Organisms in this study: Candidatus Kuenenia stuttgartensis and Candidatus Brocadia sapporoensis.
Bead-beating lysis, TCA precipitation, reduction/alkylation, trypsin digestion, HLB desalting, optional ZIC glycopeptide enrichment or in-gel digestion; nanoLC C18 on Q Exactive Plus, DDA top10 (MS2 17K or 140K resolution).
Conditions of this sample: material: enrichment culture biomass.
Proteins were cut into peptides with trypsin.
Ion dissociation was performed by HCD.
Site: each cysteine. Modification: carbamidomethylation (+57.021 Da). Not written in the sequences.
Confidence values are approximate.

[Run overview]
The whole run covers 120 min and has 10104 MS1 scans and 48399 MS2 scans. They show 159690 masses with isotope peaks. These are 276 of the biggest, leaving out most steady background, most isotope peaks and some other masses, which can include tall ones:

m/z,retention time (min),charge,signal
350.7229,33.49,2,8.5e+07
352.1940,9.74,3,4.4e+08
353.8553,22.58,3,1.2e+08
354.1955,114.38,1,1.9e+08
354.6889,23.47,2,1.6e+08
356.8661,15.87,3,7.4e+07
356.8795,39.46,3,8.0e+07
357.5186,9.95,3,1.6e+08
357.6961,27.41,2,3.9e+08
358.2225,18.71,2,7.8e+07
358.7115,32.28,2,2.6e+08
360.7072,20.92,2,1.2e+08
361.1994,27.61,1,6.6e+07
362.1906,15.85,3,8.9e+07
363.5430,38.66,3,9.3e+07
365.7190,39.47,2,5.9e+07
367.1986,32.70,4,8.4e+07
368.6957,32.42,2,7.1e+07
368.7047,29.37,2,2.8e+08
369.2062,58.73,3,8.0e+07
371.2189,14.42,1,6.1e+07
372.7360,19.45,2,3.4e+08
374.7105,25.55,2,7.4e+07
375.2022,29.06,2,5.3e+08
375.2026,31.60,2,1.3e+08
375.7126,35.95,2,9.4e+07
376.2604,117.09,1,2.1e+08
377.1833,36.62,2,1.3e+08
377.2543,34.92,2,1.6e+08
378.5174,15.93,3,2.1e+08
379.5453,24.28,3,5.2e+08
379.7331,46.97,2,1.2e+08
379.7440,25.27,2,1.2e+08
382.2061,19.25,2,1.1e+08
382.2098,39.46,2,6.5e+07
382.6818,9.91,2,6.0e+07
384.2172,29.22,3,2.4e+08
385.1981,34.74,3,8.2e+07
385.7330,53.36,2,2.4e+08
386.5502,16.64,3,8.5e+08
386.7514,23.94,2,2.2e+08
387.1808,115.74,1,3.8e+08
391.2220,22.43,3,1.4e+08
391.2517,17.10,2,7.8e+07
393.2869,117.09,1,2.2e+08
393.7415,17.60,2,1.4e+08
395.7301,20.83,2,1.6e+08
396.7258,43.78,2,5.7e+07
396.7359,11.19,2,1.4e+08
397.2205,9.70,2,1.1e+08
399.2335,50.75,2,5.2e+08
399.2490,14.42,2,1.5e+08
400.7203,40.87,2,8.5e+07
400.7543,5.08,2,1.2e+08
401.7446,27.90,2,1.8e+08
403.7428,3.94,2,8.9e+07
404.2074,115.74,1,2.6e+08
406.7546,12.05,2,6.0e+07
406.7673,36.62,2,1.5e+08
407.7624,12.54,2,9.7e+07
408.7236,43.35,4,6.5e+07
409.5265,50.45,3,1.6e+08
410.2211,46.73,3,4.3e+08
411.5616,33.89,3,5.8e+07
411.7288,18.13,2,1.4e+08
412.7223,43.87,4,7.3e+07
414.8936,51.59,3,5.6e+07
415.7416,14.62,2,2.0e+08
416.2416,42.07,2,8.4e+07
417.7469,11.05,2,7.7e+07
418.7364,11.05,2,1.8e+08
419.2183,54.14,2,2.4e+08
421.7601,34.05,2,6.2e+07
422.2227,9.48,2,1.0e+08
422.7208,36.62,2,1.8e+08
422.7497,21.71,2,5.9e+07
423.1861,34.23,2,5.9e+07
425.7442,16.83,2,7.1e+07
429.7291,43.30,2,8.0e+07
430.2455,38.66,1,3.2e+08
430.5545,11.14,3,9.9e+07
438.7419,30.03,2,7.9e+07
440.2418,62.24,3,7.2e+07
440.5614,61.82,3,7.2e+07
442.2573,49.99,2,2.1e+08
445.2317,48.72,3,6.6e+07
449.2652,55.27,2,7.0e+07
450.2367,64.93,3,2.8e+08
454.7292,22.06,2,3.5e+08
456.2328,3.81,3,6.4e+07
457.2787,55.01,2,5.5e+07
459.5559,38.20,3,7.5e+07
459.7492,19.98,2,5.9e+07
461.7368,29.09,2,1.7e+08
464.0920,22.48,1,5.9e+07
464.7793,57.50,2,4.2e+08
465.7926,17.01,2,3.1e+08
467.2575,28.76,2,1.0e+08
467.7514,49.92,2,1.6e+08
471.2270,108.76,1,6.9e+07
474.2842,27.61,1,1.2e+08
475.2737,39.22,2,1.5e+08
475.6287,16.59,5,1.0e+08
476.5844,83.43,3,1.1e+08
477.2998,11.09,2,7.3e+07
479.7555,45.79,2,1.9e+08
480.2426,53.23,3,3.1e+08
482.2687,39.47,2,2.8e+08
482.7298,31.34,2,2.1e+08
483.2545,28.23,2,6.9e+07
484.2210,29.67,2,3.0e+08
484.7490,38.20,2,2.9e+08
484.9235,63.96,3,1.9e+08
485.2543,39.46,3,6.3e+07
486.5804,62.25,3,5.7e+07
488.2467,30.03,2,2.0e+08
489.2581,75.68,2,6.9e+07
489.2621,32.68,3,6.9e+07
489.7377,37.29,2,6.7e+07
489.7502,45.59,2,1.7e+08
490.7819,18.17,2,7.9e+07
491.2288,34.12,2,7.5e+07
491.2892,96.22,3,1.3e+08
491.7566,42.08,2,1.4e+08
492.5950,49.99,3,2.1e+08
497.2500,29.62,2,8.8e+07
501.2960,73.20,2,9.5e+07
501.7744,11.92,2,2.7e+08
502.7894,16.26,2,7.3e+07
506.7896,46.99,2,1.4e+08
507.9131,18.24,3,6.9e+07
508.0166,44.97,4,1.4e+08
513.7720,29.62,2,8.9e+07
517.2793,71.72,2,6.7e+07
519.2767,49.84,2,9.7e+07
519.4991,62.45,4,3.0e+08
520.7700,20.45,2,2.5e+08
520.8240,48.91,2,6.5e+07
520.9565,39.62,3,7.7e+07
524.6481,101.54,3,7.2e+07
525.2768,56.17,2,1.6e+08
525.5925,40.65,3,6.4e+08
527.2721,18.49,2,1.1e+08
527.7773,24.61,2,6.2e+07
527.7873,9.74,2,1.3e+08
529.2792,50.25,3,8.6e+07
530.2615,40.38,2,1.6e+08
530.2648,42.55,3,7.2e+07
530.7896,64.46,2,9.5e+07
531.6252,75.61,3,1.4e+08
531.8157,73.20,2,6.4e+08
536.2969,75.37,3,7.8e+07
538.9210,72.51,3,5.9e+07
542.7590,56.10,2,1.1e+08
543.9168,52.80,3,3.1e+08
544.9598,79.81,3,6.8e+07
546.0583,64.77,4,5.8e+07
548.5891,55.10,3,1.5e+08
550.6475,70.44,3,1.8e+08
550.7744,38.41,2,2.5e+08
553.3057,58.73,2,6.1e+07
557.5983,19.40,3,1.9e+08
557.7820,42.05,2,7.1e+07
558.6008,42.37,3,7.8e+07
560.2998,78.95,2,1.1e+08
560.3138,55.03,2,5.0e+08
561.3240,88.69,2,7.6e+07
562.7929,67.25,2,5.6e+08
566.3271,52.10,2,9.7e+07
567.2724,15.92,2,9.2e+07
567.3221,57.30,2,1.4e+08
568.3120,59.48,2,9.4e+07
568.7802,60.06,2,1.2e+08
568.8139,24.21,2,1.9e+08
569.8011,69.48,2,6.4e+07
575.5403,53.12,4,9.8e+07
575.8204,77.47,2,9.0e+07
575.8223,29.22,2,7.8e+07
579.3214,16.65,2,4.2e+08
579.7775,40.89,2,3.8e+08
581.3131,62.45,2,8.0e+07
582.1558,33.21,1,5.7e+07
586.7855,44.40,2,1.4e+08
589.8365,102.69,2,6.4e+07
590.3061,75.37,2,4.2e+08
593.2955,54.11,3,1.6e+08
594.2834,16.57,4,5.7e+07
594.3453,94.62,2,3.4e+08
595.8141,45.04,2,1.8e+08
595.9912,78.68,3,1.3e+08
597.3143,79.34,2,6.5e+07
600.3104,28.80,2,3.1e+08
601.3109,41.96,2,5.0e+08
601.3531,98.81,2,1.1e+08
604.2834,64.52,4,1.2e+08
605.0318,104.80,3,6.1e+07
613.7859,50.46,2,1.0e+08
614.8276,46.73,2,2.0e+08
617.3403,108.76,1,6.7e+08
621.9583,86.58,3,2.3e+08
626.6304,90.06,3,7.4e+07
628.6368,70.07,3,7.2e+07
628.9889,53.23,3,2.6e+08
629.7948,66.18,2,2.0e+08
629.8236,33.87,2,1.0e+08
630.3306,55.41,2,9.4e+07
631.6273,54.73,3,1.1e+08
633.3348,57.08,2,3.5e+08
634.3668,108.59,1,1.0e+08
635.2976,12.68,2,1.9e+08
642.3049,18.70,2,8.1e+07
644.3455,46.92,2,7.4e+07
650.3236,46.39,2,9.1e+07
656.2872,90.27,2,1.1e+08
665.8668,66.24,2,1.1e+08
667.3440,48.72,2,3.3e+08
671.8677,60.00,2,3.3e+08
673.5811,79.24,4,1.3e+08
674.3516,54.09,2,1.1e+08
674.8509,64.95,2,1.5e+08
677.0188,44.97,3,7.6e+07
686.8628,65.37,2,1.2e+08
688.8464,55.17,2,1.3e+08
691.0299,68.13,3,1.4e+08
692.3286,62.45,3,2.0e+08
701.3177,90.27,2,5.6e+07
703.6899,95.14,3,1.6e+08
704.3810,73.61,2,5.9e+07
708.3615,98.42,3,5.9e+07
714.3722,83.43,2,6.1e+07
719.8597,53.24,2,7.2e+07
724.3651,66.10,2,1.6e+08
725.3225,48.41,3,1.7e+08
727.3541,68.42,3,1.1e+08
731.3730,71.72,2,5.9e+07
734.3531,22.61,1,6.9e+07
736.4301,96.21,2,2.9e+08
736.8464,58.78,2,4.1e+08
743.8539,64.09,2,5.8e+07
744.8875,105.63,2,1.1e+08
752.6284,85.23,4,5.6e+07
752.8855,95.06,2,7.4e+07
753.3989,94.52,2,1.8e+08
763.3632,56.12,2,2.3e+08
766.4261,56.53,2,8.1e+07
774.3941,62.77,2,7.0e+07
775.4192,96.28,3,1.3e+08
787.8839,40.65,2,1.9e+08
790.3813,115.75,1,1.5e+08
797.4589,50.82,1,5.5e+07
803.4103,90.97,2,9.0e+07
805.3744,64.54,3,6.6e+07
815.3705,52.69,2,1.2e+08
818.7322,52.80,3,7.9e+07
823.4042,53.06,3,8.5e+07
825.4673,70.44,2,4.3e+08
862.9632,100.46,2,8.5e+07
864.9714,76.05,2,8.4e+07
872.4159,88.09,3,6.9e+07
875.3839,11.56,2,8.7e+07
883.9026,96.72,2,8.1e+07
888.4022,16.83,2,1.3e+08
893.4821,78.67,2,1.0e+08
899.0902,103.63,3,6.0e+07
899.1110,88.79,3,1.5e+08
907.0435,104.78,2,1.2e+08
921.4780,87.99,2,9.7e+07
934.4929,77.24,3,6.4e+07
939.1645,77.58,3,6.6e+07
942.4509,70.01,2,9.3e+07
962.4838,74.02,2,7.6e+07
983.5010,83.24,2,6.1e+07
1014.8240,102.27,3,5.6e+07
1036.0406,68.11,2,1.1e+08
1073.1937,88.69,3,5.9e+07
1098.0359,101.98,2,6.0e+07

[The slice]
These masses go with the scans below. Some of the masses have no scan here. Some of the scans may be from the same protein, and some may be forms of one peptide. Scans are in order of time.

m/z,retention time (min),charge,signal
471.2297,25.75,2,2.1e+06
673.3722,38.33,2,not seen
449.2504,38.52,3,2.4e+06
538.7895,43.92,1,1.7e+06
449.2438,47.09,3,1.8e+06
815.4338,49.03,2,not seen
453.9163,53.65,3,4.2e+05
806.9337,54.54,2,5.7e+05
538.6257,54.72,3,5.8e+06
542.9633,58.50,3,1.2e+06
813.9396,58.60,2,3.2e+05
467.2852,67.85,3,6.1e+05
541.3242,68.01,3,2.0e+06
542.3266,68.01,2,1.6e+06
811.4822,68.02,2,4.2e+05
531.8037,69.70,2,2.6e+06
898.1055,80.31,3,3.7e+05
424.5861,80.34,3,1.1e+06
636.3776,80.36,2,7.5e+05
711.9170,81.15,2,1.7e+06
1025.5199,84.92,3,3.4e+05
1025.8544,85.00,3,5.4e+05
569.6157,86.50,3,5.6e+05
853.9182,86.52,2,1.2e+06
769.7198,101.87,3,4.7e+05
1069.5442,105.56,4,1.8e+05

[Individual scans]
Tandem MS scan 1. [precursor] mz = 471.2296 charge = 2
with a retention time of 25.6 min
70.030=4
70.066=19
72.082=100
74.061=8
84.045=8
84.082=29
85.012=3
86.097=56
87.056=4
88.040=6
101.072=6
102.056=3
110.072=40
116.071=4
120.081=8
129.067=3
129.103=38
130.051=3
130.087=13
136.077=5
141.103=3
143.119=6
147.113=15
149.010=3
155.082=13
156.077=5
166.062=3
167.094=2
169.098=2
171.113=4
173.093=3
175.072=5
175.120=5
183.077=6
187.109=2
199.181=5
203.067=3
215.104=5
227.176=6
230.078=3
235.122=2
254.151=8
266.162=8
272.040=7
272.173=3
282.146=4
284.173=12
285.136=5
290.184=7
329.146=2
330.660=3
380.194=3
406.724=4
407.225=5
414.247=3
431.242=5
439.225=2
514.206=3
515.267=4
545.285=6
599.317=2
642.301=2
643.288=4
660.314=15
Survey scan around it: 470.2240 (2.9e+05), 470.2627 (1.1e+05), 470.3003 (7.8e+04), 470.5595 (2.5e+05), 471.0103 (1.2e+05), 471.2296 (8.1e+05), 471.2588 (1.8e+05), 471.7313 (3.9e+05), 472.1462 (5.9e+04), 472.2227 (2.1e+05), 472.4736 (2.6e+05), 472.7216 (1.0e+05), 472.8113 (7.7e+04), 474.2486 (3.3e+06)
Fragment assignments: y1 = 147.113, y2 = 284.173, y3 = 431.242, y4 = 545.285, y5 = 660.314, y5^2+ = 330.660, y6^2+ = 380.194, b2 = 183.077, b3 = 282.146, y1-18 = 129.103, y1-17 = 130.087, y2-18 = 266.162, y5-18 = 642.301, y5-17 = 643.288, a1 = 84.045, a2 = 155.082, a3 = 254.151, internal AV-28 = 143.119, internal AV = 171.113, internal VD-28 = 187.109, internal VD = 215.104, internal DN = 230.078, internal FH = 285.136, internal VDN = 329.146, internal DNFH = 514.206, immonium V = 72.082, immonium K-17 = 84.082, immonium N = 87.056, immonium D = 88.040, immonium Q = 101.072, immonium H = 110.072, immonium F = 120.081
Peptide call: (pyro)-QAVDNFHK
Confidence: high
Protein: Pyruvate:ferredoxin (Flavodoxin) oxidoreductase (nifJ, Q1Q552, Kuenenia stuttgartiensis)

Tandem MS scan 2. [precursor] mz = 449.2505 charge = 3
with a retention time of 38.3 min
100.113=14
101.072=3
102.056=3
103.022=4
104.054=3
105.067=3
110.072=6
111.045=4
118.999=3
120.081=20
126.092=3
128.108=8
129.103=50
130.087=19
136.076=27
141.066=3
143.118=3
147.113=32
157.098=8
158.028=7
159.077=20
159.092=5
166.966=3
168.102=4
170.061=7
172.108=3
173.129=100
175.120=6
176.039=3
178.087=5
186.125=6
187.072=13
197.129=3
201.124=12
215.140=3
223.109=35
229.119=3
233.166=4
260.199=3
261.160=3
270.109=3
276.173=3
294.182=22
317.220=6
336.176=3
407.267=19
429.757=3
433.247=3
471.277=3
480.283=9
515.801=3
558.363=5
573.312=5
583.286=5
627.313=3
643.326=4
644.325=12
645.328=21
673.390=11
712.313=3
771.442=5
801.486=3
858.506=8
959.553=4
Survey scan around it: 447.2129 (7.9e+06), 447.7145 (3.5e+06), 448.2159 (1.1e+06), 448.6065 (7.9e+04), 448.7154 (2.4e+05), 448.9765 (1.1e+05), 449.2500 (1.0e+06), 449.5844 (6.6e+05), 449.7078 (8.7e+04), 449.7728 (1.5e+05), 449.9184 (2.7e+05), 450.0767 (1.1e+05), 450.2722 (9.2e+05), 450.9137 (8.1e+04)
Fragment assignments: y1 = 147.113, y2 = 260.199, y3 = 317.220, y5 = 558.363, y6 = 673.390, y7 = 801.486, y8 = 858.506, y8^2+ = 429.757, y9 = 959.553, y9^2+ = 480.283, y10^2+ = 515.801, y11^2+ = 573.312, b2 = 201.124, y1-18 = 129.103, y1-17 = 130.087, y9-18^2+ = 471.277, a2 = 173.129, immonium Q = 101.072
Peptide call: SIDATGKDLQGLK
Confidence: high
Protein: Pyruvate:ferredoxin (Flavodoxin) oxidoreductase (nifJ, Q1Q552, Kuenenia stuttgartiensis)

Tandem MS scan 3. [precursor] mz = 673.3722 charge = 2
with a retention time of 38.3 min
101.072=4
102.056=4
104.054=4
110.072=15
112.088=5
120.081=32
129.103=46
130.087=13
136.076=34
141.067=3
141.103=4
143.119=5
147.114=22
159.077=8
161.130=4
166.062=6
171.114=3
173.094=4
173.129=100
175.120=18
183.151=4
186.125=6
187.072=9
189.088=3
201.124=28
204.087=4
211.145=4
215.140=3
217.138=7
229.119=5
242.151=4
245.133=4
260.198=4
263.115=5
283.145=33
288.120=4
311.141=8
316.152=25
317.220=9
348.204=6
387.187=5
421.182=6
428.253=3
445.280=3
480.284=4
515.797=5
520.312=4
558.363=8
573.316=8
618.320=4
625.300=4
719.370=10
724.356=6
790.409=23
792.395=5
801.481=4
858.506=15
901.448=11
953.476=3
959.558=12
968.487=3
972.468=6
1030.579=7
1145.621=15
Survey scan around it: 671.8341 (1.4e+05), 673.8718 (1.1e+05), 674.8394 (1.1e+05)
Same neutral mass as scan 2, at another charge and at about the same time. The peaks in common include scan 2's y3, y5, y7, y8, y9, y9^2+, y10^2+ and y11^2+.
Fragment assignments: y1 = 147.114, y2 = 260.198, y3 = 317.220, y4 = 445.280, y5 = 558.363, y7 = 801.481, y8 = 858.506, y9 = 959.558, y9^2+ = 480.284, y10^2+ = 515.797, y11 = 1145.621, y11^2+ = 573.316, b2 = 201.124, b3 = 316.152, b4 = 387.187, y1-18 = 129.103, y1-17 = 130.087, y4-17 = 428.253, a2 = 173.129, internal TG-18 = 141.067, internal GL-28 = 143.119, internal TG = 159.077, internal GL = 171.114, internal AT = 173.094, internal GK = 186.125, internal DA = 187.072, internal ID = 229.119, internal LQ = 242.151, internal DAT = 288.120, immonium Q = 101.072
Peptide call: SIDATGKDLQGLK
Confidence: high
Protein: Pyruvate:ferredoxin (Flavodoxin) oxidoreductase (nifJ, Q1Q552, Kuenenia stuttgartiensis)

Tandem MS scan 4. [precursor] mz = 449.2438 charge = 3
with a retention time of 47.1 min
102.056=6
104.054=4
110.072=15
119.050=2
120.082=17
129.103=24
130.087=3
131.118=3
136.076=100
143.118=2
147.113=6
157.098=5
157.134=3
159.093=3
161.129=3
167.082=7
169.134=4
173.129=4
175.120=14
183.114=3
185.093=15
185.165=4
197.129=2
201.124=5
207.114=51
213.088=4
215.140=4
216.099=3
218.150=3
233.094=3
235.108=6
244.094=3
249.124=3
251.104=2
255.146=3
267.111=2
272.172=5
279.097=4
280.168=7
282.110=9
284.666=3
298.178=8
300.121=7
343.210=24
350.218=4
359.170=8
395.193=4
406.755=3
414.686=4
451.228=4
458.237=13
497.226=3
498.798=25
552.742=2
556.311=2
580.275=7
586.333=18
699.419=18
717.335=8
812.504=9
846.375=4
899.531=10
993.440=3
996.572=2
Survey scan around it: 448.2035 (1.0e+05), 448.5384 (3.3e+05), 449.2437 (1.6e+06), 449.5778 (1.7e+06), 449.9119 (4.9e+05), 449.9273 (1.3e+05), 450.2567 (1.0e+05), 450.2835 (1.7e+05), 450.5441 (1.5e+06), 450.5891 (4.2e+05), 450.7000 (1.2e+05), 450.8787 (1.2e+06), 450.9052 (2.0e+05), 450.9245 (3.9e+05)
Fragment assignments: y1 = 175.120, y2 = 272.172, y3 = 343.210, y4 = 458.237, y5 = 586.333, y6 = 699.419, y7 = 812.504, y7^2+ = 406.755, y8 = 899.531, y9^2+ = 498.798, y10^2+ = 556.311, b2 = 235.108, y2-17 = 255.146, y5-18^2+ = 284.666, a2 = 207.114, internal PS-28 = 157.098, internal PS-18 = 167.082, internal SL-28 = 173.129, internal SL-18 = 183.114, internal PS = 185.093, internal SL = 201.124, internal DP = 213.088, internal YD-28 = 251.104, internal YD = 279.097, internal PSL-18 = 280.168, internal DPS-18 = 282.110, internal PSL = 298.178, internal DPS = 300.121, immonium Y = 136.076
Peptide call: AYDPSLLKDAPR
Confidence: high
Protein: Pyruvate:ferredoxin (Flavodoxin) oxidoreductase (nifJ, Q1Q552, Kuenenia stuttgartiensis)

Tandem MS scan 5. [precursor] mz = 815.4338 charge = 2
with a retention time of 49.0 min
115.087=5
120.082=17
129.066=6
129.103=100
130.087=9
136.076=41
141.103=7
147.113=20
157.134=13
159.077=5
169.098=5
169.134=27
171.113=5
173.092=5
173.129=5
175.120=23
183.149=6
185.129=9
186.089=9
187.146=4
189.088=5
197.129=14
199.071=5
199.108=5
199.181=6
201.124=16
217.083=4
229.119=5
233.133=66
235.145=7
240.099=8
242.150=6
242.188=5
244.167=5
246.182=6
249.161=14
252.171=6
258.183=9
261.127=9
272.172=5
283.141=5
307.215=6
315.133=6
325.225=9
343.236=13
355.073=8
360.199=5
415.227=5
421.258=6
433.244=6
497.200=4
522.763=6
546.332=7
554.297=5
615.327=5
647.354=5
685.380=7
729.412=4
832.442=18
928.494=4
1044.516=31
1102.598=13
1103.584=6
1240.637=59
Fragment assignments: y1 = 175.120, y3 = 421.258, y5 = 647.354, y7 = 832.442, y9 = 1044.516, y9^2+ = 522.763, y11 = 1240.637, b2 = 261.127, b2-64 = 197.129, b3-64 = 325.225, a2 = 233.133, internal NAP = 283.141, immonium F = 120.082
Peptide call: M(ox)IKPVPDNAPEFVR picked at isotope +1
Confidence: high
Protein: Pyruvate:ferredoxin (Flavodoxin) oxidoreductase (nifJ, Q1Q552, Kuenenia stuttgartiensis)

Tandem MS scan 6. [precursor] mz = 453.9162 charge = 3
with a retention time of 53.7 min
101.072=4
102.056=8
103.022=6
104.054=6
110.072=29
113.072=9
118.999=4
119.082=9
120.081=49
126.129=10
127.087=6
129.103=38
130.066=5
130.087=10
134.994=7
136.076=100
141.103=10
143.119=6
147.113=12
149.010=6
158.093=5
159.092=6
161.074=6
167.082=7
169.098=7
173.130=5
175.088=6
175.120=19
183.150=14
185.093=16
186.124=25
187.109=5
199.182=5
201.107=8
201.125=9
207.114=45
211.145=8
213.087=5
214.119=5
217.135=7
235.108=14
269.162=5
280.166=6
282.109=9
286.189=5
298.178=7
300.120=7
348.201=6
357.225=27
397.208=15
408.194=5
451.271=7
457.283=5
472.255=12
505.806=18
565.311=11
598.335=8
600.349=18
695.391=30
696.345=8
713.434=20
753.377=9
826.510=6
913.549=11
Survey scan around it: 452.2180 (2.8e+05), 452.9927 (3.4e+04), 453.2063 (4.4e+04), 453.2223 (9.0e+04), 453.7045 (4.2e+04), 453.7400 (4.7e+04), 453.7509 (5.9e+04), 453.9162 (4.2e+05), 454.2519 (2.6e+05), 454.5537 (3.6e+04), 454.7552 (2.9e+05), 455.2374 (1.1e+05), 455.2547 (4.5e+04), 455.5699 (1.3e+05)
Fragment assignments: y2 = 286.189, y3 = 357.225, y4 = 472.255, y5 = 600.349, y6 = 713.434, y7 = 826.510, y8 = 913.549, y8^2+ = 457.283, y9^2+ = 505.806, b2 = 235.108, y2-17 = 269.162, a2 = 207.114, internal PSL-18 = 280.166, internal DPS-18 = 282.109, internal PSL = 298.178, internal DPS = 300.120, immonium Y = 136.076
Peptide call: AYDPSLLKDAPR(me)
Confidence: very low
Runners-up: AYDPSLLKD(me)APR (very low)
These differ only in where the modification sits.
Protein: Pyruvate:ferredoxin (Flavodoxin) oxidoreductase (nifJ, Q1Q552, Kuenenia stuttgartiensis), if the peptide is right

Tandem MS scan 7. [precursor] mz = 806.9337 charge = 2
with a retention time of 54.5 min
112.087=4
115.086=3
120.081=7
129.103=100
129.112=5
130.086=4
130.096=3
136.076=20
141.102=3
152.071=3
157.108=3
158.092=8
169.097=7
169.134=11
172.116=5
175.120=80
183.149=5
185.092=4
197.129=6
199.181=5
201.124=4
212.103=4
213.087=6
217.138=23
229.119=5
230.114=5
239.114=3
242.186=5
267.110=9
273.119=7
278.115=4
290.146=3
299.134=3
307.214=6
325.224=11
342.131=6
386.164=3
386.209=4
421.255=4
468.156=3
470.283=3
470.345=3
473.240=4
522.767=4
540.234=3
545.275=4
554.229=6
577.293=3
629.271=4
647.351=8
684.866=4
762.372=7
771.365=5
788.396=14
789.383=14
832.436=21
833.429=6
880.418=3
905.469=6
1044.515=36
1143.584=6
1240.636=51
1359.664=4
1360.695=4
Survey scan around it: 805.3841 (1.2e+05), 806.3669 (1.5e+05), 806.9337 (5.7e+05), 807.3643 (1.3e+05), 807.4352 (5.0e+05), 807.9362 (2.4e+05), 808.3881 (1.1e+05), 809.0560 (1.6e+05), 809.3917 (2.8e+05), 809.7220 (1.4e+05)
Fragment assignments: y1 = 175.120, y3 = 421.255, y5 = 647.351, y7 = 832.436, y9 = 1044.515, y9^2+ = 522.767, y10 = 1143.584, y11 = 1240.636, y12^2+ = 684.866, b4 = 470.283, y1-18 = 157.108, y1-17 = 158.092, a2 = 217.138, internal AP-28 = 141.102, internal AP = 169.097, internal PV-28 = 169.134, internal PD-28 = 185.092, internal PV = 197.129, internal PD = 213.087, internal IK = 242.186, internal KPV = 325.224, internal PEFV = 473.240, immonium R-17 = 112.087, immonium F = 120.081
Peptide call: MIKPVPDNAPEFVR
Confidence: high
Protein: Pyruvate:ferredoxin (Flavodoxin) oxidoreductase (nifJ, Q1Q552, Kuenenia stuttgartiensis)

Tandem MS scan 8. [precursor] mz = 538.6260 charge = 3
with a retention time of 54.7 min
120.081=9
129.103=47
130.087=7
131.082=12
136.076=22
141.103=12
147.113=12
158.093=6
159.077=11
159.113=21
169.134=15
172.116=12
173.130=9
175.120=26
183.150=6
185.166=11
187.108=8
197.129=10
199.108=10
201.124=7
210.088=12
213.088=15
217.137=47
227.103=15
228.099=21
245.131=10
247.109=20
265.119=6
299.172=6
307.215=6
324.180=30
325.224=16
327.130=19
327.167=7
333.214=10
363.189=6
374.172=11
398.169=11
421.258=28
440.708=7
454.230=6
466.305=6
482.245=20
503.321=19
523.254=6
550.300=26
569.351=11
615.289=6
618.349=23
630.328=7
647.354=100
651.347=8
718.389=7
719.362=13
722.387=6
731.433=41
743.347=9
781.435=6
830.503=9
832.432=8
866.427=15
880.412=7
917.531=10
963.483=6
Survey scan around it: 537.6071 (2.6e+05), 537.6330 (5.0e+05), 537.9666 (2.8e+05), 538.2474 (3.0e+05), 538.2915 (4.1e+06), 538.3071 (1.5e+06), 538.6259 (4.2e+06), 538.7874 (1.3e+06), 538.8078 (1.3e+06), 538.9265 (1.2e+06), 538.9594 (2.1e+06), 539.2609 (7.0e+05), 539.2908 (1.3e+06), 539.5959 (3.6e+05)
Fragment assignments: y1 = 175.120, y3 = 421.258, y4 = 550.300, y5 = 647.354, y5^2+ = 324.180, y6 = 718.389, y7 = 832.432, b2 = 245.131, b5 = 569.351, b7 = 781.435, y1-17 = 158.093, y5-17 = 630.328, a2 = 217.137, internal KPV = 325.224, internal PDN = 327.130, internal PEF = 374.172, internal PDNA = 398.169, internal PVPDN = 523.254, immonium F = 120.081
Peptide call: MIKPVPDNAPEFVR picked at isotope +1
Confidence: high
Protein: Pyruvate:ferredoxin (Flavodoxin) oxidoreductase (nifJ, Q1Q552, Kuenenia stuttgartiensis)

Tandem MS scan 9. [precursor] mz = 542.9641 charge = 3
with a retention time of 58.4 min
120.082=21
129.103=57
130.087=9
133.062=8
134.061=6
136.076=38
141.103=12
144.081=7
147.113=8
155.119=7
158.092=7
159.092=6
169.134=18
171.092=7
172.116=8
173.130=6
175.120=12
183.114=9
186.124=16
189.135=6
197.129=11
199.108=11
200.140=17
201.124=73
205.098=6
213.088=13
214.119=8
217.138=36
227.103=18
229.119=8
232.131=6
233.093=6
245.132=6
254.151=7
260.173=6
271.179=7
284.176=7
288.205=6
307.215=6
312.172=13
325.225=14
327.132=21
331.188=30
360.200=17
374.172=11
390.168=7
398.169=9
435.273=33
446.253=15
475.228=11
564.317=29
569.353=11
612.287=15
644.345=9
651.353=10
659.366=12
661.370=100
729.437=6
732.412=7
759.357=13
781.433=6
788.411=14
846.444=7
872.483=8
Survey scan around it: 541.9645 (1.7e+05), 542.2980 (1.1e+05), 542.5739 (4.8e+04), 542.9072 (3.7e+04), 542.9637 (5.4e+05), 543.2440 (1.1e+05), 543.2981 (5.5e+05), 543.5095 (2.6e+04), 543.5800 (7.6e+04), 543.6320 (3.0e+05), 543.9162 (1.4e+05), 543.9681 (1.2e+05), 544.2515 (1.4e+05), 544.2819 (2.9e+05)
Against scan 7, this peptide measures about 14.02 Da heavier. Moved by the same mass: scan 7's y1 to 189.135, y3 to 435.273, y5 to 661.370, y7 to 846.444.
Fragment assignments: y1 = 189.135, y2 = 288.205, y3 = 435.273, y4 = 564.317, y5 = 661.370, y5^2+ = 331.188, y6 = 732.412, y7 = 846.444, b2 = 245.132, b5 = 569.353, b7 = 781.433, y2-17 = 271.179, y5-17 = 644.345, a2 = 217.138, internal KPV = 325.225, internal PDN = 327.132, internal PEF = 374.172, internal PDNA = 398.169, immonium F = 120.082
Peptide call: MIKPVPDNAPEFVR(me)
Confidence: medium
Protein: Pyruvate:ferredoxin (Flavodoxin) oxidoreductase (nifJ, Q1Q552, Kuenenia stuttgartiensis), if the peptide is right

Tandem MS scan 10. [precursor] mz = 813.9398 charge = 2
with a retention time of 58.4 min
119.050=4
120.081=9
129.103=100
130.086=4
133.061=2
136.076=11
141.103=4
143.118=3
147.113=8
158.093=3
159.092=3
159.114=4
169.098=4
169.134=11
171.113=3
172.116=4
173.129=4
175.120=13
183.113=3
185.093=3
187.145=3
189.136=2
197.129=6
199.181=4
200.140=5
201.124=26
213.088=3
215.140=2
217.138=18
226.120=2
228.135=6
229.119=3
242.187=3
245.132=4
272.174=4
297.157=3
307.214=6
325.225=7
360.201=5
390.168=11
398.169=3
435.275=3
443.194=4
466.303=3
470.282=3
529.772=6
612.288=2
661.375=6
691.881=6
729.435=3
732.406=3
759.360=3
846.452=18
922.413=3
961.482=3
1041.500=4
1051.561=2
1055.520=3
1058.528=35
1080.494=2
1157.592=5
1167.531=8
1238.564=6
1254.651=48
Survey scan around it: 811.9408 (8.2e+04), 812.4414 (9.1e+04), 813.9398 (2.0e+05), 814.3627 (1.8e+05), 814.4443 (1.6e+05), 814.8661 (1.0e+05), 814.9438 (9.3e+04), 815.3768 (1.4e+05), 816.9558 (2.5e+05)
Compared with scan 7, this peptide measures about 14.01 Da heavier. Shared peaks include scan 7's b4 and y1. Moved by the same mass, divided by the ion's charge: scan 7's y5 to 661.375, y7 to 846.452, y9 to 1058.528, y9^2+ to 529.772, y10 to 1157.592.
Fragment assignments: y1 = 175.120, y5 = 661.375, y6 = 732.406, y7 = 846.452, y8 = 961.482, y9 = 1058.528, y9^2+ = 529.772, y10 = 1157.592, y11 = 1254.651, y12^2+ = 691.881, b2 = 245.132, b4 = 470.282, y1-17 = 158.093, y9-17 = 1041.500, a2 = 217.138, internal KPV = 325.225, internal PDNA = 398.169, immonium F = 120.081
Peptide call: MIKPVPDNAPE(me)FVR
Confidence: low
Runners-up: MIKPVPDNAPEFVR(me) (very low)
These differ only in where the modification sits.
Protein: Pyruvate:ferredoxin (Flavodoxin) oxidoreductase (nifJ, Q1Q552, Kuenenia stuttgartiensis), if the peptide is right

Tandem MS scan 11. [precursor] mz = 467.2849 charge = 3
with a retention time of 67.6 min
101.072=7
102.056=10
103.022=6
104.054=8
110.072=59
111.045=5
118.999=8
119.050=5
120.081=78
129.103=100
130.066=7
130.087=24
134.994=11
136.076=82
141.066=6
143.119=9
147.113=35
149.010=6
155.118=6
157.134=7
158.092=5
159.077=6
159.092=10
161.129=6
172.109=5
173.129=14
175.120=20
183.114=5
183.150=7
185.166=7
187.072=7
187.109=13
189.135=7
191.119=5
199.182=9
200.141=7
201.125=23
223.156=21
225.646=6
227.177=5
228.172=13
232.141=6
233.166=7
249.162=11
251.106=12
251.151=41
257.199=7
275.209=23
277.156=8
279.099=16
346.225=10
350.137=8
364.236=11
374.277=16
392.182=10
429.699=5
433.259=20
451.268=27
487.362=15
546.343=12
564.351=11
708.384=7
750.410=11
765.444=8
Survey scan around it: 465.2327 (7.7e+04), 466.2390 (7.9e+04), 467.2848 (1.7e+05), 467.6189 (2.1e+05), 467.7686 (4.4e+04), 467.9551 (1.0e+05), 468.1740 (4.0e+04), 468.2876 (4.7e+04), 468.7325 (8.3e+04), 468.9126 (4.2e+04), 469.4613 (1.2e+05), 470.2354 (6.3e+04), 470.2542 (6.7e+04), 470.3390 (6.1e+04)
Fragment assignments: y1 = 147.113, y2 = 275.209, y3 = 374.277, y4 = 487.362, b2 = 251.151, b3 = 364.236, b4 = 451.268, b5 = 564.351, b7 = 750.410, y1-18 = 129.103, y1-17 = 130.087, y2-18 = 257.199, b3-18 = 346.225, b4-18 = 433.259, b5-18 = 546.343, a2 = 223.156, internal AD-28 = 159.077, internal LS-28 = 173.129, internal LS-18 = 183.114, internal AD = 187.072, internal LL-28 = 199.182, internal LS = 201.125, internal LL = 227.177, internal VK = 228.172, internal YL-28 = 249.162, internal DY-28 = 251.106, internal YL = 277.156, internal DY = 279.099, internal ADY = 350.137, internal DYL = 392.182, immonium H = 110.072, immonium Y = 136.076
Peptide call: HLLSLADYLVKK
Confidence: high
Protein: Pyruvate:ferredoxin (Flavodoxin) oxidoreductase (nifJ, Q1Q552, Kuenenia stuttgartiensis)

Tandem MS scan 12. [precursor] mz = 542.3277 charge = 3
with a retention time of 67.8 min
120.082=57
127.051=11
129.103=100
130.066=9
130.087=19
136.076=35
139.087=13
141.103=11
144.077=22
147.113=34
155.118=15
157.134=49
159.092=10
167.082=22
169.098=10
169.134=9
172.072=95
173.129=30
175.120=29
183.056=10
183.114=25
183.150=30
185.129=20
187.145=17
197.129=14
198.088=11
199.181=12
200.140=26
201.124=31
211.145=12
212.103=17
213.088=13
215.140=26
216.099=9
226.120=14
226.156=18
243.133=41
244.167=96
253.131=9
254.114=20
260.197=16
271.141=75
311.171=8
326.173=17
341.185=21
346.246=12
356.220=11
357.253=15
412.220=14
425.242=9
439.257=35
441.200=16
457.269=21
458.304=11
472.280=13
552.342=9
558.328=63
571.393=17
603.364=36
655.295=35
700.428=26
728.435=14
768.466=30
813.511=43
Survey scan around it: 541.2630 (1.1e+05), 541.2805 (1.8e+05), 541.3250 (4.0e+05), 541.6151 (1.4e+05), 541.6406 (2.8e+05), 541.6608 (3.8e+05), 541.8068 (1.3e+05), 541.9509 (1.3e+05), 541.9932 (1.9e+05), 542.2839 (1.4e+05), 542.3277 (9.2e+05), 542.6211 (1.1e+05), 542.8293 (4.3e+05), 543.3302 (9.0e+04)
Fragment assignments: y1 = 147.113, y3 = 346.246, y5 = 558.328, y7 = 768.466, b2 = 185.129, y1-18 = 129.103, y1-17 = 130.087, y2-18 = 200.140, y2-17 = 201.124, y11-17^2+ = 603.364, a2 = 157.134
Peptide call: ALQSIIEVPIPDKAK picked at isotope +3
Confidence: medium
Protein: Pyruvate:ferredoxin (Flavodoxin) oxidoreductase (nifJ, Q1Q552, Kuenenia stuttgartiensis), if the peptide is right

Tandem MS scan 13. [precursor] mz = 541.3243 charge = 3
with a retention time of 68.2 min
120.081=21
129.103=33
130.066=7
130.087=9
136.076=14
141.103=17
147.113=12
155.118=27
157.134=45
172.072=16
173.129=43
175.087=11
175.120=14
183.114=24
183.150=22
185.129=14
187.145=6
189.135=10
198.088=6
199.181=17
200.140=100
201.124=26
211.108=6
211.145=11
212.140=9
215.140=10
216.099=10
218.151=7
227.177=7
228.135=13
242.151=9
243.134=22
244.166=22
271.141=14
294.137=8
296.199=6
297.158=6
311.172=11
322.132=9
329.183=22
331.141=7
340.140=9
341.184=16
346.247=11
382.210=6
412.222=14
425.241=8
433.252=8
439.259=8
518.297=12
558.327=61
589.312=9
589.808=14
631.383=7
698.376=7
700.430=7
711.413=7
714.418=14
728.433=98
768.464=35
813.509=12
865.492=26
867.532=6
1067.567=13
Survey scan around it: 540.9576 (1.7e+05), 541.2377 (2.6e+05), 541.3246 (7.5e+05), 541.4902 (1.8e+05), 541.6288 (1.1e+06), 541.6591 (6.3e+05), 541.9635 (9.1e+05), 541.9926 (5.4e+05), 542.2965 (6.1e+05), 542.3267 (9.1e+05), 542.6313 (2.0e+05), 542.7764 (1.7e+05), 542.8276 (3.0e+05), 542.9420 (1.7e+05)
Fragment assignments: y1 = 147.113, y2 = 218.151, y3 = 346.247, y5 = 558.327, y7 = 768.464, y8 = 867.532, b2 = 185.129, y1-18 = 129.103, y1-17 = 130.087, y2-18 = 200.140, y2-17 = 201.124, b4-18 = 382.210, a2 = 157.134, internal LQS-18 = 311.172, internal LQS = 329.183, internal PDK = 341.184, internal PDKA = 412.222, internal IEVP = 439.259
Peptide call: ALQSIIEVPIPDKAK
Confidence: high
Protein: Pyruvate:ferredoxin (Flavodoxin) oxidoreductase (nifJ, Q1Q552, Kuenenia stuttgartiensis)

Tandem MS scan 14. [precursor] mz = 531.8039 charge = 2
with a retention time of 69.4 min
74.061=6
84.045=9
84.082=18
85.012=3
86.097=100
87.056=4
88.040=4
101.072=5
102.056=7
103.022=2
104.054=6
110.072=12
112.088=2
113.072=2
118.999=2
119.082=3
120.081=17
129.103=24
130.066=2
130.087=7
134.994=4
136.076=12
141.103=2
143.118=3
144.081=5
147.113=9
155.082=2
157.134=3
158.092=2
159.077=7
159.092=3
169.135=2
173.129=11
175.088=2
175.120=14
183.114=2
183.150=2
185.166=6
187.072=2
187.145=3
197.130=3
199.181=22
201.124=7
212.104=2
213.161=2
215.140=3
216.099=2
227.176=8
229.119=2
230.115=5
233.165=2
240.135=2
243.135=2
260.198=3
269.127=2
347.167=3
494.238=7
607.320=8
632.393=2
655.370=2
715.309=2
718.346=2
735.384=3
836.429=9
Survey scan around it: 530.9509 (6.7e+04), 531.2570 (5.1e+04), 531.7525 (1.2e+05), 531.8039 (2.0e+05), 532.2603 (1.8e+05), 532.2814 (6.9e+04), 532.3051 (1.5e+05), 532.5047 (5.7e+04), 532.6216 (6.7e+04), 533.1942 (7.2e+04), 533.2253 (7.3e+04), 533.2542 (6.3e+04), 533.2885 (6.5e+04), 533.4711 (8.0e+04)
Fragment assignments: y1 = 175.120, y3 = 347.167, y4 = 494.238, y5 = 607.320, y6 = 735.384, y7 = 836.429, b2 = 227.176, y1-17 = 158.092, a2 = 199.181, internal LT-28 = 187.145, internal LT-18 = 197.130, internal TQ-18 = 212.104, internal LT = 215.140, internal TQ = 230.115, immonium T = 74.061, immonium Q-17 = 84.045, immonium L/I = 86.097, immonium D = 88.040, immonium Q = 101.072, immonium R-17 = 112.088, immonium F = 120.081
Peptide call: LLTQLFGDR
Confidence: high
Protein: Pyruvate:ferredoxin (Flavodoxin) oxidoreductase (nifJ, Q1Q552, Kuenenia stuttgartiensis)

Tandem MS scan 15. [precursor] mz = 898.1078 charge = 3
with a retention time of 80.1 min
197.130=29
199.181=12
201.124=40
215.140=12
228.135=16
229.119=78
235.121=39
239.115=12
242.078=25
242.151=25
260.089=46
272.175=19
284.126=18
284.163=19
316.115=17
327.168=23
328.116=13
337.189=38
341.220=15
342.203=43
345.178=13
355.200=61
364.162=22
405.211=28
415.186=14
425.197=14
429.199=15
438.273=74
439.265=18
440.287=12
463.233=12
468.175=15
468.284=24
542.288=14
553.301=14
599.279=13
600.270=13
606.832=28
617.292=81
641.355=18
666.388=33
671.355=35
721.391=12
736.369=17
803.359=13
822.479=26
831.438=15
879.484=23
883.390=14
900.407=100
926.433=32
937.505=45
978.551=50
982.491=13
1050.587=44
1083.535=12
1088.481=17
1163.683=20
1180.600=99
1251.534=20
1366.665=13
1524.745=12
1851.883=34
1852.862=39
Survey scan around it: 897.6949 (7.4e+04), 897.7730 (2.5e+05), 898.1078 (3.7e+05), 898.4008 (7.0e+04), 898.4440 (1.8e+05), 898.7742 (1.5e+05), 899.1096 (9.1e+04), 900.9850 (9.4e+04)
Fragment assignments: y7^2+ = 463.233, y8 = 982.491, y9 = 1083.535, y10 = 1180.600, y11 = 1366.665, y13 = 1524.745, y16 = 1851.883, y16^2+ = 926.433, b3 = 260.089, b10 = 937.505, b3-18 = 242.078
Peptide call: GDSLPVSAIPDDGTWPTGTTQYEKR picked at isotope +1
Confidence: fairly high
Protein: Pyruvate:ferredoxin (Flavodoxin) oxidoreductase (nifJ, Q1Q552, Kuenenia stuttgartiensis)

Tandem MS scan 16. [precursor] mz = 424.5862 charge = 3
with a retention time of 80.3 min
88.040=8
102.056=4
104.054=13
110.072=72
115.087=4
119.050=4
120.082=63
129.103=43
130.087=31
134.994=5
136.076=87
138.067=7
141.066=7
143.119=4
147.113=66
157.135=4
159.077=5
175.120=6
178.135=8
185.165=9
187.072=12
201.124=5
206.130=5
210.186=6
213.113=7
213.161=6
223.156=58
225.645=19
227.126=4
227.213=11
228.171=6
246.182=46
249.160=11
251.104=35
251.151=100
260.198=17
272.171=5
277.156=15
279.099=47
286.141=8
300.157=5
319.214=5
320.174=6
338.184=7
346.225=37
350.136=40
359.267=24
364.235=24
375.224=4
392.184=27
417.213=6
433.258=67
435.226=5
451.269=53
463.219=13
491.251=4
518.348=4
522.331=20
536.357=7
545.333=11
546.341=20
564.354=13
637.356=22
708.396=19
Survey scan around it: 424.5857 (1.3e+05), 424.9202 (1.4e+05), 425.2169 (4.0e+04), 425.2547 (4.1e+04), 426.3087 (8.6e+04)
Relative to scan 11, this peptide measures about 128.10 Da lighter. Recurring here: scan 11's b2, b3, b4, b5 and y1. Moved by the same mass: scan 11's y3 to 246.182 (y2 here), y4 to 359.267 (y3 here).
Fragment assignments: y1 = 147.113, y2 = 246.182, y3 = 359.267, y4 = 522.331, y5 = 637.356, y6 = 708.396, b2 = 251.151, b3 = 364.235, b4 = 451.269, b5 = 564.354, y1-18 = 129.103, y1-17 = 130.087, y2-18 = 228.171, b3-18 = 346.225, b4-18 = 433.258, b5-18 = 546.341, a2 = 223.156, a5 = 536.357, internal AD-28 = 159.077, internal LV-28 = 185.165, internal AD = 187.072, internal LS = 201.124, internal LV = 213.161, internal YL-28 = 249.160, internal DY-28 = 251.104, internal YL = 277.156, internal DY = 279.099, internal LAD = 300.157, internal ADY = 350.136, internal DYL = 392.184, internal LADY = 463.219, internal DYLV = 491.251, immonium D = 88.040, immonium H = 110.072, immonium Y = 136.076
Peptide call: HLLSLADYLVK
Confidence: high
Protein: Pyruvate:ferredoxin (Flavodoxin) oxidoreductase (nifJ, Q1Q552, Kuenenia stuttgartiensis)

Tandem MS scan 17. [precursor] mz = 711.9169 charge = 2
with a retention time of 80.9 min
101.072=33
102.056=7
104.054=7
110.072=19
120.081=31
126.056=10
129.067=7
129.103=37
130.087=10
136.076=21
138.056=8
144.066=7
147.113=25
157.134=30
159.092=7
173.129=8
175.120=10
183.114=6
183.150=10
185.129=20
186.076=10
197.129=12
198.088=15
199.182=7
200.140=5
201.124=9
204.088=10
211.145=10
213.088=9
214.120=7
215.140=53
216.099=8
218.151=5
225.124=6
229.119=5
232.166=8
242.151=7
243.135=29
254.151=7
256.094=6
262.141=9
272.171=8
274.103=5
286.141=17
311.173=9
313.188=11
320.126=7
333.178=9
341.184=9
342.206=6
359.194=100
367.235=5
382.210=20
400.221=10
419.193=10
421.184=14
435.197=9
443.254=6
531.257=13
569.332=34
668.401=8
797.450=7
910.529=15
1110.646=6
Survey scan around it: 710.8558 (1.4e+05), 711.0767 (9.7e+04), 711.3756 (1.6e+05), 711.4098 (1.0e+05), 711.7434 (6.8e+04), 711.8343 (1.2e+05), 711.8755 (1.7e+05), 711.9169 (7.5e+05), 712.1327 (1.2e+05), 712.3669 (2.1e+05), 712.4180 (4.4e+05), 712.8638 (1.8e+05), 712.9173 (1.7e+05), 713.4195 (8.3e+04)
Against scan 13, the neutral mass is about 199.13 Da lighter. Shared peaks include that scan's b2 and y1. Shifted by that mass: that scan's y5 to 359.194 (y3 here), y7 to 569.332 (y5 here), y8 to 668.401 (y6 here).
Fragment assignments: y1 = 147.113, y2 = 262.141, y3 = 359.194, y5 = 569.332, y6 = 668.401, y7 = 797.450, y8 = 910.529, y10 = 1110.646, b2 = 185.129, b3 = 313.188, b4 = 400.221, y1-18 = 129.103, y1-17 = 130.087, y3-18 = 341.184, b4-18 = 382.210, a2 = 157.134, internal IEV = 342.206, internal SIIE = 443.254, immonium Q = 101.072, immonium E = 102.056
Peptide call: ALQSIIEVPIPDK
Confidence: high
Protein: Pyruvate:ferredoxin (Flavodoxin) oxidoreductase (nifJ, Q1Q552, Kuenenia stuttgartiensis)

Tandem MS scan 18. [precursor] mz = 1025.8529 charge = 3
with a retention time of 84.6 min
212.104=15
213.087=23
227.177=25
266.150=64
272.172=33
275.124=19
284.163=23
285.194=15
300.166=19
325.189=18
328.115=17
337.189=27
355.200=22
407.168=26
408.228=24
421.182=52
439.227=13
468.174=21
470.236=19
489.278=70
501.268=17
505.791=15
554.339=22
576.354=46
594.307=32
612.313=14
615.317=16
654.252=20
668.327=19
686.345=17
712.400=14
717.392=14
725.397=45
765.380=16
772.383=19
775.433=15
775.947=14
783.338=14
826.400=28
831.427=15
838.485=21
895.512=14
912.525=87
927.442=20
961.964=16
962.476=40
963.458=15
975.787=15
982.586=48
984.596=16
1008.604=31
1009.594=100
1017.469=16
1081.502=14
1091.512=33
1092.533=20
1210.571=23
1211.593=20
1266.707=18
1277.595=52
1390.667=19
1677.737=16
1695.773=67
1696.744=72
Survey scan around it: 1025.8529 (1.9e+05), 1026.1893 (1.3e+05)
Fragment assignments: y3 = 439.227, y5 = 668.327, y7 = 826.400, y8 = 927.442, y10 = 1210.571, y15 = 1695.773, b2 = 227.177, b7 = 712.400, b9 = 912.525, b13 = 1266.707, y15-18 = 1677.737
Peptide call: LLANKGDSLPVSAIPDDGTWPTGTTQYEK picked at isotope +1
Confidence: fairly high
Protein: Pyruvate:ferredoxin (Flavodoxin) oxidoreductase (nifJ, Q1Q552, Kuenenia stuttgartiensis)

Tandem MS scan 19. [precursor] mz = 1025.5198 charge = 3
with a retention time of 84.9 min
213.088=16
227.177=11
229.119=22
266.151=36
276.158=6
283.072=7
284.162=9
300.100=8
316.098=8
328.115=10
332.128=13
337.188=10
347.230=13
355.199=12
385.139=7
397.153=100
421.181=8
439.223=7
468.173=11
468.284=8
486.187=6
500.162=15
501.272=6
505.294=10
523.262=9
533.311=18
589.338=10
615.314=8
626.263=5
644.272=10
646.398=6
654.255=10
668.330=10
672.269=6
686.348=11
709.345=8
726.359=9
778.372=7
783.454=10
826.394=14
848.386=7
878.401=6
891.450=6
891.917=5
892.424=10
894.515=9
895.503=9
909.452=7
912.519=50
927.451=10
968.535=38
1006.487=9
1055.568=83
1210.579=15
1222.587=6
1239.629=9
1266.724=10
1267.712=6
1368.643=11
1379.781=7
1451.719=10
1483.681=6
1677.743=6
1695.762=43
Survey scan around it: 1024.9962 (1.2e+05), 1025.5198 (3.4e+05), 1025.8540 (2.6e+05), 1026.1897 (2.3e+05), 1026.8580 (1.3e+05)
Fragment assignments: y2 = 276.158, y3 = 439.223, y5 = 668.330, y7 = 826.394, y8 = 927.451, y10 = 1210.579, y12 = 1368.643, y13 = 1483.681, y15 = 1695.762, y15^2+ = 848.386, b2 = 227.177, b9 = 912.519, b10^2+ = 505.294, b13 = 1266.724, b14 = 1379.781, y8-18 = 909.452, y9-18 = 1006.487, y15-18 = 1677.743, b9-18 = 894.515, b9-17 = 895.503, b12-18^2+ = 589.338, internal PVS-18 = 266.151, internal PVS = 284.162, internal PDD = 328.115, internal PVSA = 355.199, internal PDDG = 385.139, internal PVSAI = 468.284, internal PDDGT = 486.187, internal PDDGTW = 672.269
Peptide call: LLANKGDSLPVSAIPDDGTWPTGTTQYEK
Confidence: fairly high
Protein: Pyruvate:ferredoxin (Flavodoxin) oxidoreductase (nifJ, Q1Q552, Kuenenia stuttgartiensis)

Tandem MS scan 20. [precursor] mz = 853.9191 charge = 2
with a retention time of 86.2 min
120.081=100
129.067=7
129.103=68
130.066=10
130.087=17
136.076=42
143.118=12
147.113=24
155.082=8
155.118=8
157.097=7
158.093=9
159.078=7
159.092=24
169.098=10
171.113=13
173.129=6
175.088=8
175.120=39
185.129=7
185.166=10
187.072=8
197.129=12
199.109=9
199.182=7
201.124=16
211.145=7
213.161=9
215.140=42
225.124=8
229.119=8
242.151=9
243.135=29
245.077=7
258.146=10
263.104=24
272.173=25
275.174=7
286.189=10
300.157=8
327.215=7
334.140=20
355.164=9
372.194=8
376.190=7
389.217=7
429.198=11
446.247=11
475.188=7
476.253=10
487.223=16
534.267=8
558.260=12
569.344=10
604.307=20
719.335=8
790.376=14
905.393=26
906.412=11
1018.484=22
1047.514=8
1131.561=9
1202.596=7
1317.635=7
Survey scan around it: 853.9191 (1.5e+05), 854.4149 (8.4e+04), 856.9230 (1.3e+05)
Fragment assignments: y1 = 147.113, y2 = 275.174, y3 = 389.217, y4 = 476.253, y5 = 604.307, y6 = 719.335, y7 = 790.376, y8 = 905.393, y9 = 1018.484, y10 = 1131.561, y11 = 1202.596, y12 = 1317.635, b2 = 243.135, y1-18 = 129.103, y1-17 = 130.087, y2-17 = 258.146, b2-18 = 225.124, b3-18 = 372.194, b4-18 = 487.223, b5-18 = 558.260, a2 = 215.140, internal DA-28 = 159.078, internal AL = 185.129, internal DA = 187.072, internal ID-28 = 201.124, internal ID = 229.119, internal FD = 263.104, internal DAL = 300.157, internal FDA = 334.140, internal LFD = 376.190, immonium F = 120.081
Peptide call: ELFDALIDADQSNQK
Confidence: high
Protein: Pyruvate:ferredoxin (Flavodoxin) oxidoreductase (nifJ, Q1Q552, Kuenenia stuttgartiensis)

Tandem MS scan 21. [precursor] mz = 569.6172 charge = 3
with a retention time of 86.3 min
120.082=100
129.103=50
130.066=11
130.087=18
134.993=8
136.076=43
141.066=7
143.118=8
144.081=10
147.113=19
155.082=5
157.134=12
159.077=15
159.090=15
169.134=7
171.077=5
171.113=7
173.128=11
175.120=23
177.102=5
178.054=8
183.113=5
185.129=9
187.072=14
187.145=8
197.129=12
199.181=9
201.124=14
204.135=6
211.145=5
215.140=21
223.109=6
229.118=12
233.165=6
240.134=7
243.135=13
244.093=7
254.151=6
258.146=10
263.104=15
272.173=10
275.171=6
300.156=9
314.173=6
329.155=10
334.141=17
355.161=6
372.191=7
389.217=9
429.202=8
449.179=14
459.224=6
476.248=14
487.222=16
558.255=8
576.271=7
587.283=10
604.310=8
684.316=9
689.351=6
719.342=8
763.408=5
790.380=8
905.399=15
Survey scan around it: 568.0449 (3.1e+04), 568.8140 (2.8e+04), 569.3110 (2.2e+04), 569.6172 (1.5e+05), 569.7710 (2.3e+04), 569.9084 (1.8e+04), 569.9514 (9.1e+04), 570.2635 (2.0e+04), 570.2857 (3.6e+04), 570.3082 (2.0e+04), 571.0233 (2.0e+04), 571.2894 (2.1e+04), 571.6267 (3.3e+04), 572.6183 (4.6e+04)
Same neutral mass as scan 20, in a different charge state and at about the same time. Shared peaks include that scan's y1, y2, y3, y4, y5, y6, y7 and y8.
Fragment assignments: y1 = 147.113, y2 = 275.171, y3 = 389.217, y4 = 476.248, y5 = 604.310, y6 = 719.342, y7 = 790.380, y8 = 905.399, b2 = 243.135, b5 = 576.271, b6 = 689.351, y1-18 = 129.103, y1-17 = 130.087, y2-17 = 258.146, y4-17 = 459.224, y5-17 = 587.283, b3-18 = 372.191, b4-18 = 487.222, b5-18 = 558.255, a2 = 215.140, internal DAL = 300.156, internal FDA = 334.141, immonium F = 120.082
Peptide call: ELFDALIDADQSNQK
Confidence: high
Protein: Pyruvate:ferredoxin (Flavodoxin) oxidoreductase (nifJ, Q1Q552, Kuenenia stuttgartiensis)

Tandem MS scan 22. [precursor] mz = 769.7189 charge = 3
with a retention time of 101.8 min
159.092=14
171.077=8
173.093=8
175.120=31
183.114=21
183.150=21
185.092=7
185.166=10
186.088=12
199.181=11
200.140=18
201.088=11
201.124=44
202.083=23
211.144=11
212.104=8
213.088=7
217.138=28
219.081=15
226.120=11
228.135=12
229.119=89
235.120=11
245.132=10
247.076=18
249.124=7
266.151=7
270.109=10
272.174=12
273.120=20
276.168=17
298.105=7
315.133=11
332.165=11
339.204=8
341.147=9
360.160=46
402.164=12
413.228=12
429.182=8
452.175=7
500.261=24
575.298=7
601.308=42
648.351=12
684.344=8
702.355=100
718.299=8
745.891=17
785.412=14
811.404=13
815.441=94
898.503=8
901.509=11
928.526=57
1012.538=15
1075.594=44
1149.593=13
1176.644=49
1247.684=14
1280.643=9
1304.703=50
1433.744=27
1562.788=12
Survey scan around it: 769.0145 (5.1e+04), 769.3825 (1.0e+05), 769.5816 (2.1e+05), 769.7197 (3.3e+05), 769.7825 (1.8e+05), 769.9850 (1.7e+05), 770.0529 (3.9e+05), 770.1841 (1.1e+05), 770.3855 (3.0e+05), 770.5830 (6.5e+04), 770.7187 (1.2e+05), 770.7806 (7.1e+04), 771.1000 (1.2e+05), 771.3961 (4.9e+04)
Fragment assignments: y1 = 175.120, y2 = 276.168, y3 = 413.228, y4 = 500.261, y5 = 601.308, y6 = 702.355, y7 = 815.441, y8 = 928.526, y9 = 1075.594, y10 = 1176.644, y11 = 1247.684, y12 = 1304.703, y13 = 1433.744, y14 = 1562.788, b2 = 229.119, b3 = 360.160, y6-18 = 684.344, a2 = 201.124, a3 = 332.165, internal AT = 173.093, internal NA = 186.088, internal AE = 201.088, internal SN = 202.083, internal ML-28 = 217.138, internal DM-28 = 219.081, internal ML = 245.132, internal DM = 247.076, internal TF = 249.124, internal SNA = 273.120, internal NAE = 315.133, internal SNAE = 402.164
Peptide call: IDMLSNAEEGATFLLTTSHTR
Confidence: high
Protein: Pyruvate:ferredoxin (Flavodoxin) oxidoreductase (nifJ, Q1Q552, Kuenenia stuttgartiensis)

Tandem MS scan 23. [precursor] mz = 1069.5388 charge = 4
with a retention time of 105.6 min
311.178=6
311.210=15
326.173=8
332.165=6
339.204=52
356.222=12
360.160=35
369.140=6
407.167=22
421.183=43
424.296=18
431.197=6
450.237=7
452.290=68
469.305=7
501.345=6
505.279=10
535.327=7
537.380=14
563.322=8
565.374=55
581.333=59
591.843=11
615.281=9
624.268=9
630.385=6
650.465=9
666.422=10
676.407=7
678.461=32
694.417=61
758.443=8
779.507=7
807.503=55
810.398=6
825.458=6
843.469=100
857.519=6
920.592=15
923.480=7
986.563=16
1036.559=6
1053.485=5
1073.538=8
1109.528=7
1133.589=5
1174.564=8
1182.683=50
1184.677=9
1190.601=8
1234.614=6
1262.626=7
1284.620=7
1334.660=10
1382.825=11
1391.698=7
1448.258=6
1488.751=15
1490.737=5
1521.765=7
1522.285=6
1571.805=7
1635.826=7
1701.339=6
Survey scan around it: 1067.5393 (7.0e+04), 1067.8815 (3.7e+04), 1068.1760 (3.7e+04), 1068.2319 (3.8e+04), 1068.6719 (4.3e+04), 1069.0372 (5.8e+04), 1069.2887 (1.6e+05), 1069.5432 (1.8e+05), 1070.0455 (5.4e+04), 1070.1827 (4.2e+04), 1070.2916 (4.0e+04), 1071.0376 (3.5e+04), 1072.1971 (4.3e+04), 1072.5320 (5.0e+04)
Fragment assignments: y4 = 501.345, y5 = 630.385, y6 = 758.443, y7 = 857.519, y8 = 986.563, y10 = 1182.683, y10^2+ = 591.843, y23^2+ = 1334.660, y27^2+ = 1571.805, y29^2+ = 1635.826, b3 = 360.160, a3 = 332.165
Peptide call: IDMLSNAEEGATFLLTTSHTRDDAWDSLPVEVQEQLIK picked at isotope +2
Confidence: fairly high
Protein: Pyruvate:ferredoxin (Flavodoxin) oxidoreductase (nifJ, Q1Q552, Kuenenia stuttgartiensis)

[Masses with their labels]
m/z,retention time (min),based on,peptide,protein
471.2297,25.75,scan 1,(pyro)-QAVDNFHK,nifJ
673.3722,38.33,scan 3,SIDATGKDLQGLK,nifJ
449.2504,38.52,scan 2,SIDATGKDLQGLK,nifJ
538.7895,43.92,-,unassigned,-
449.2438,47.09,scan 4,AYDPSLLKDAPR,nifJ
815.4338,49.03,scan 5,M(ox)IKPVPDNAPEFVR picked at isotope +1,nifJ
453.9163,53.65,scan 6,AYDPSLLKDAPR(me) (only a guess),"nifJ, if the peptide is right"
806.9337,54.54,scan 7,MIKPVPDNAPEFVR,nifJ
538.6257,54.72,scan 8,MIKPVPDNAPEFVR picked at isotope +1,nifJ
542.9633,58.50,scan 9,MIKPVPDNAPEFVR(me) (uncertain),"nifJ, if the peptide is right"
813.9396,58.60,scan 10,MIKPVPDNAPE(me)FVR (uncertain),"nifJ, if the peptide is right"
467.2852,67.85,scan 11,HLLSLADYLVKK,nifJ
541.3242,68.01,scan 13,ALQSIIEVPIPDKAK,nifJ
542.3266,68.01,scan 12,ALQSIIEVPIPDKAK picked at isotope +3 (uncertain),"nifJ, if the peptide is right"
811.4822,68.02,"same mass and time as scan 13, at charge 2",ALQSIIEVPIPDKAK,nifJ
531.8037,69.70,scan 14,LLTQLFGDR,nifJ
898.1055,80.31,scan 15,GDSLPVSAIPDDGTWPTGTTQYEKR picked at isotope +1,nifJ
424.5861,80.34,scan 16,HLLSLADYLVK,nifJ
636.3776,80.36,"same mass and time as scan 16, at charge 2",HLLSLADYLVK,nifJ
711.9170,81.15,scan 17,ALQSIIEVPIPDK,nifJ
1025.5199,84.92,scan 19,LLANKGDSLPVSAIPDDGTWPTGTTQYEK,nifJ
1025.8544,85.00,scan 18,LLANKGDSLPVSAIPDDGTWPTGTTQYEK picked at isotope +1,nifJ
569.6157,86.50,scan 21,ELFDALIDADQSNQK,nifJ
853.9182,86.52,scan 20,ELFDALIDADQSNQK,nifJ
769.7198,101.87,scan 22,IDMLSNAEEGATFLLTTSHTR,nifJ
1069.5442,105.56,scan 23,IDMLSNAEEGATFLLTTSHTRDDAWDSLPVEVQEQLIK picked at isotope +2,nifJ

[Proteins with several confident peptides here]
- Scans 1, 2, 3, 4, 5, 7, 8, 11, 13, 14, 15, 16, 17, 18, 19, 20, 21, 22 and 23: 14 peptides of Pyruvate:ferredoxin (Flavodoxin) oxidoreductase (nifJ, Q1Q552, Kuenenia stuttgartiensis). These scans cover residues 505-542, 615-629, 634-647, 653-682, 715-726, 730-742, 842-850, 900-907, 927-941 and 967-978 of its 1192 residues. Scans 6, 9, 10 and 12 may belong here too.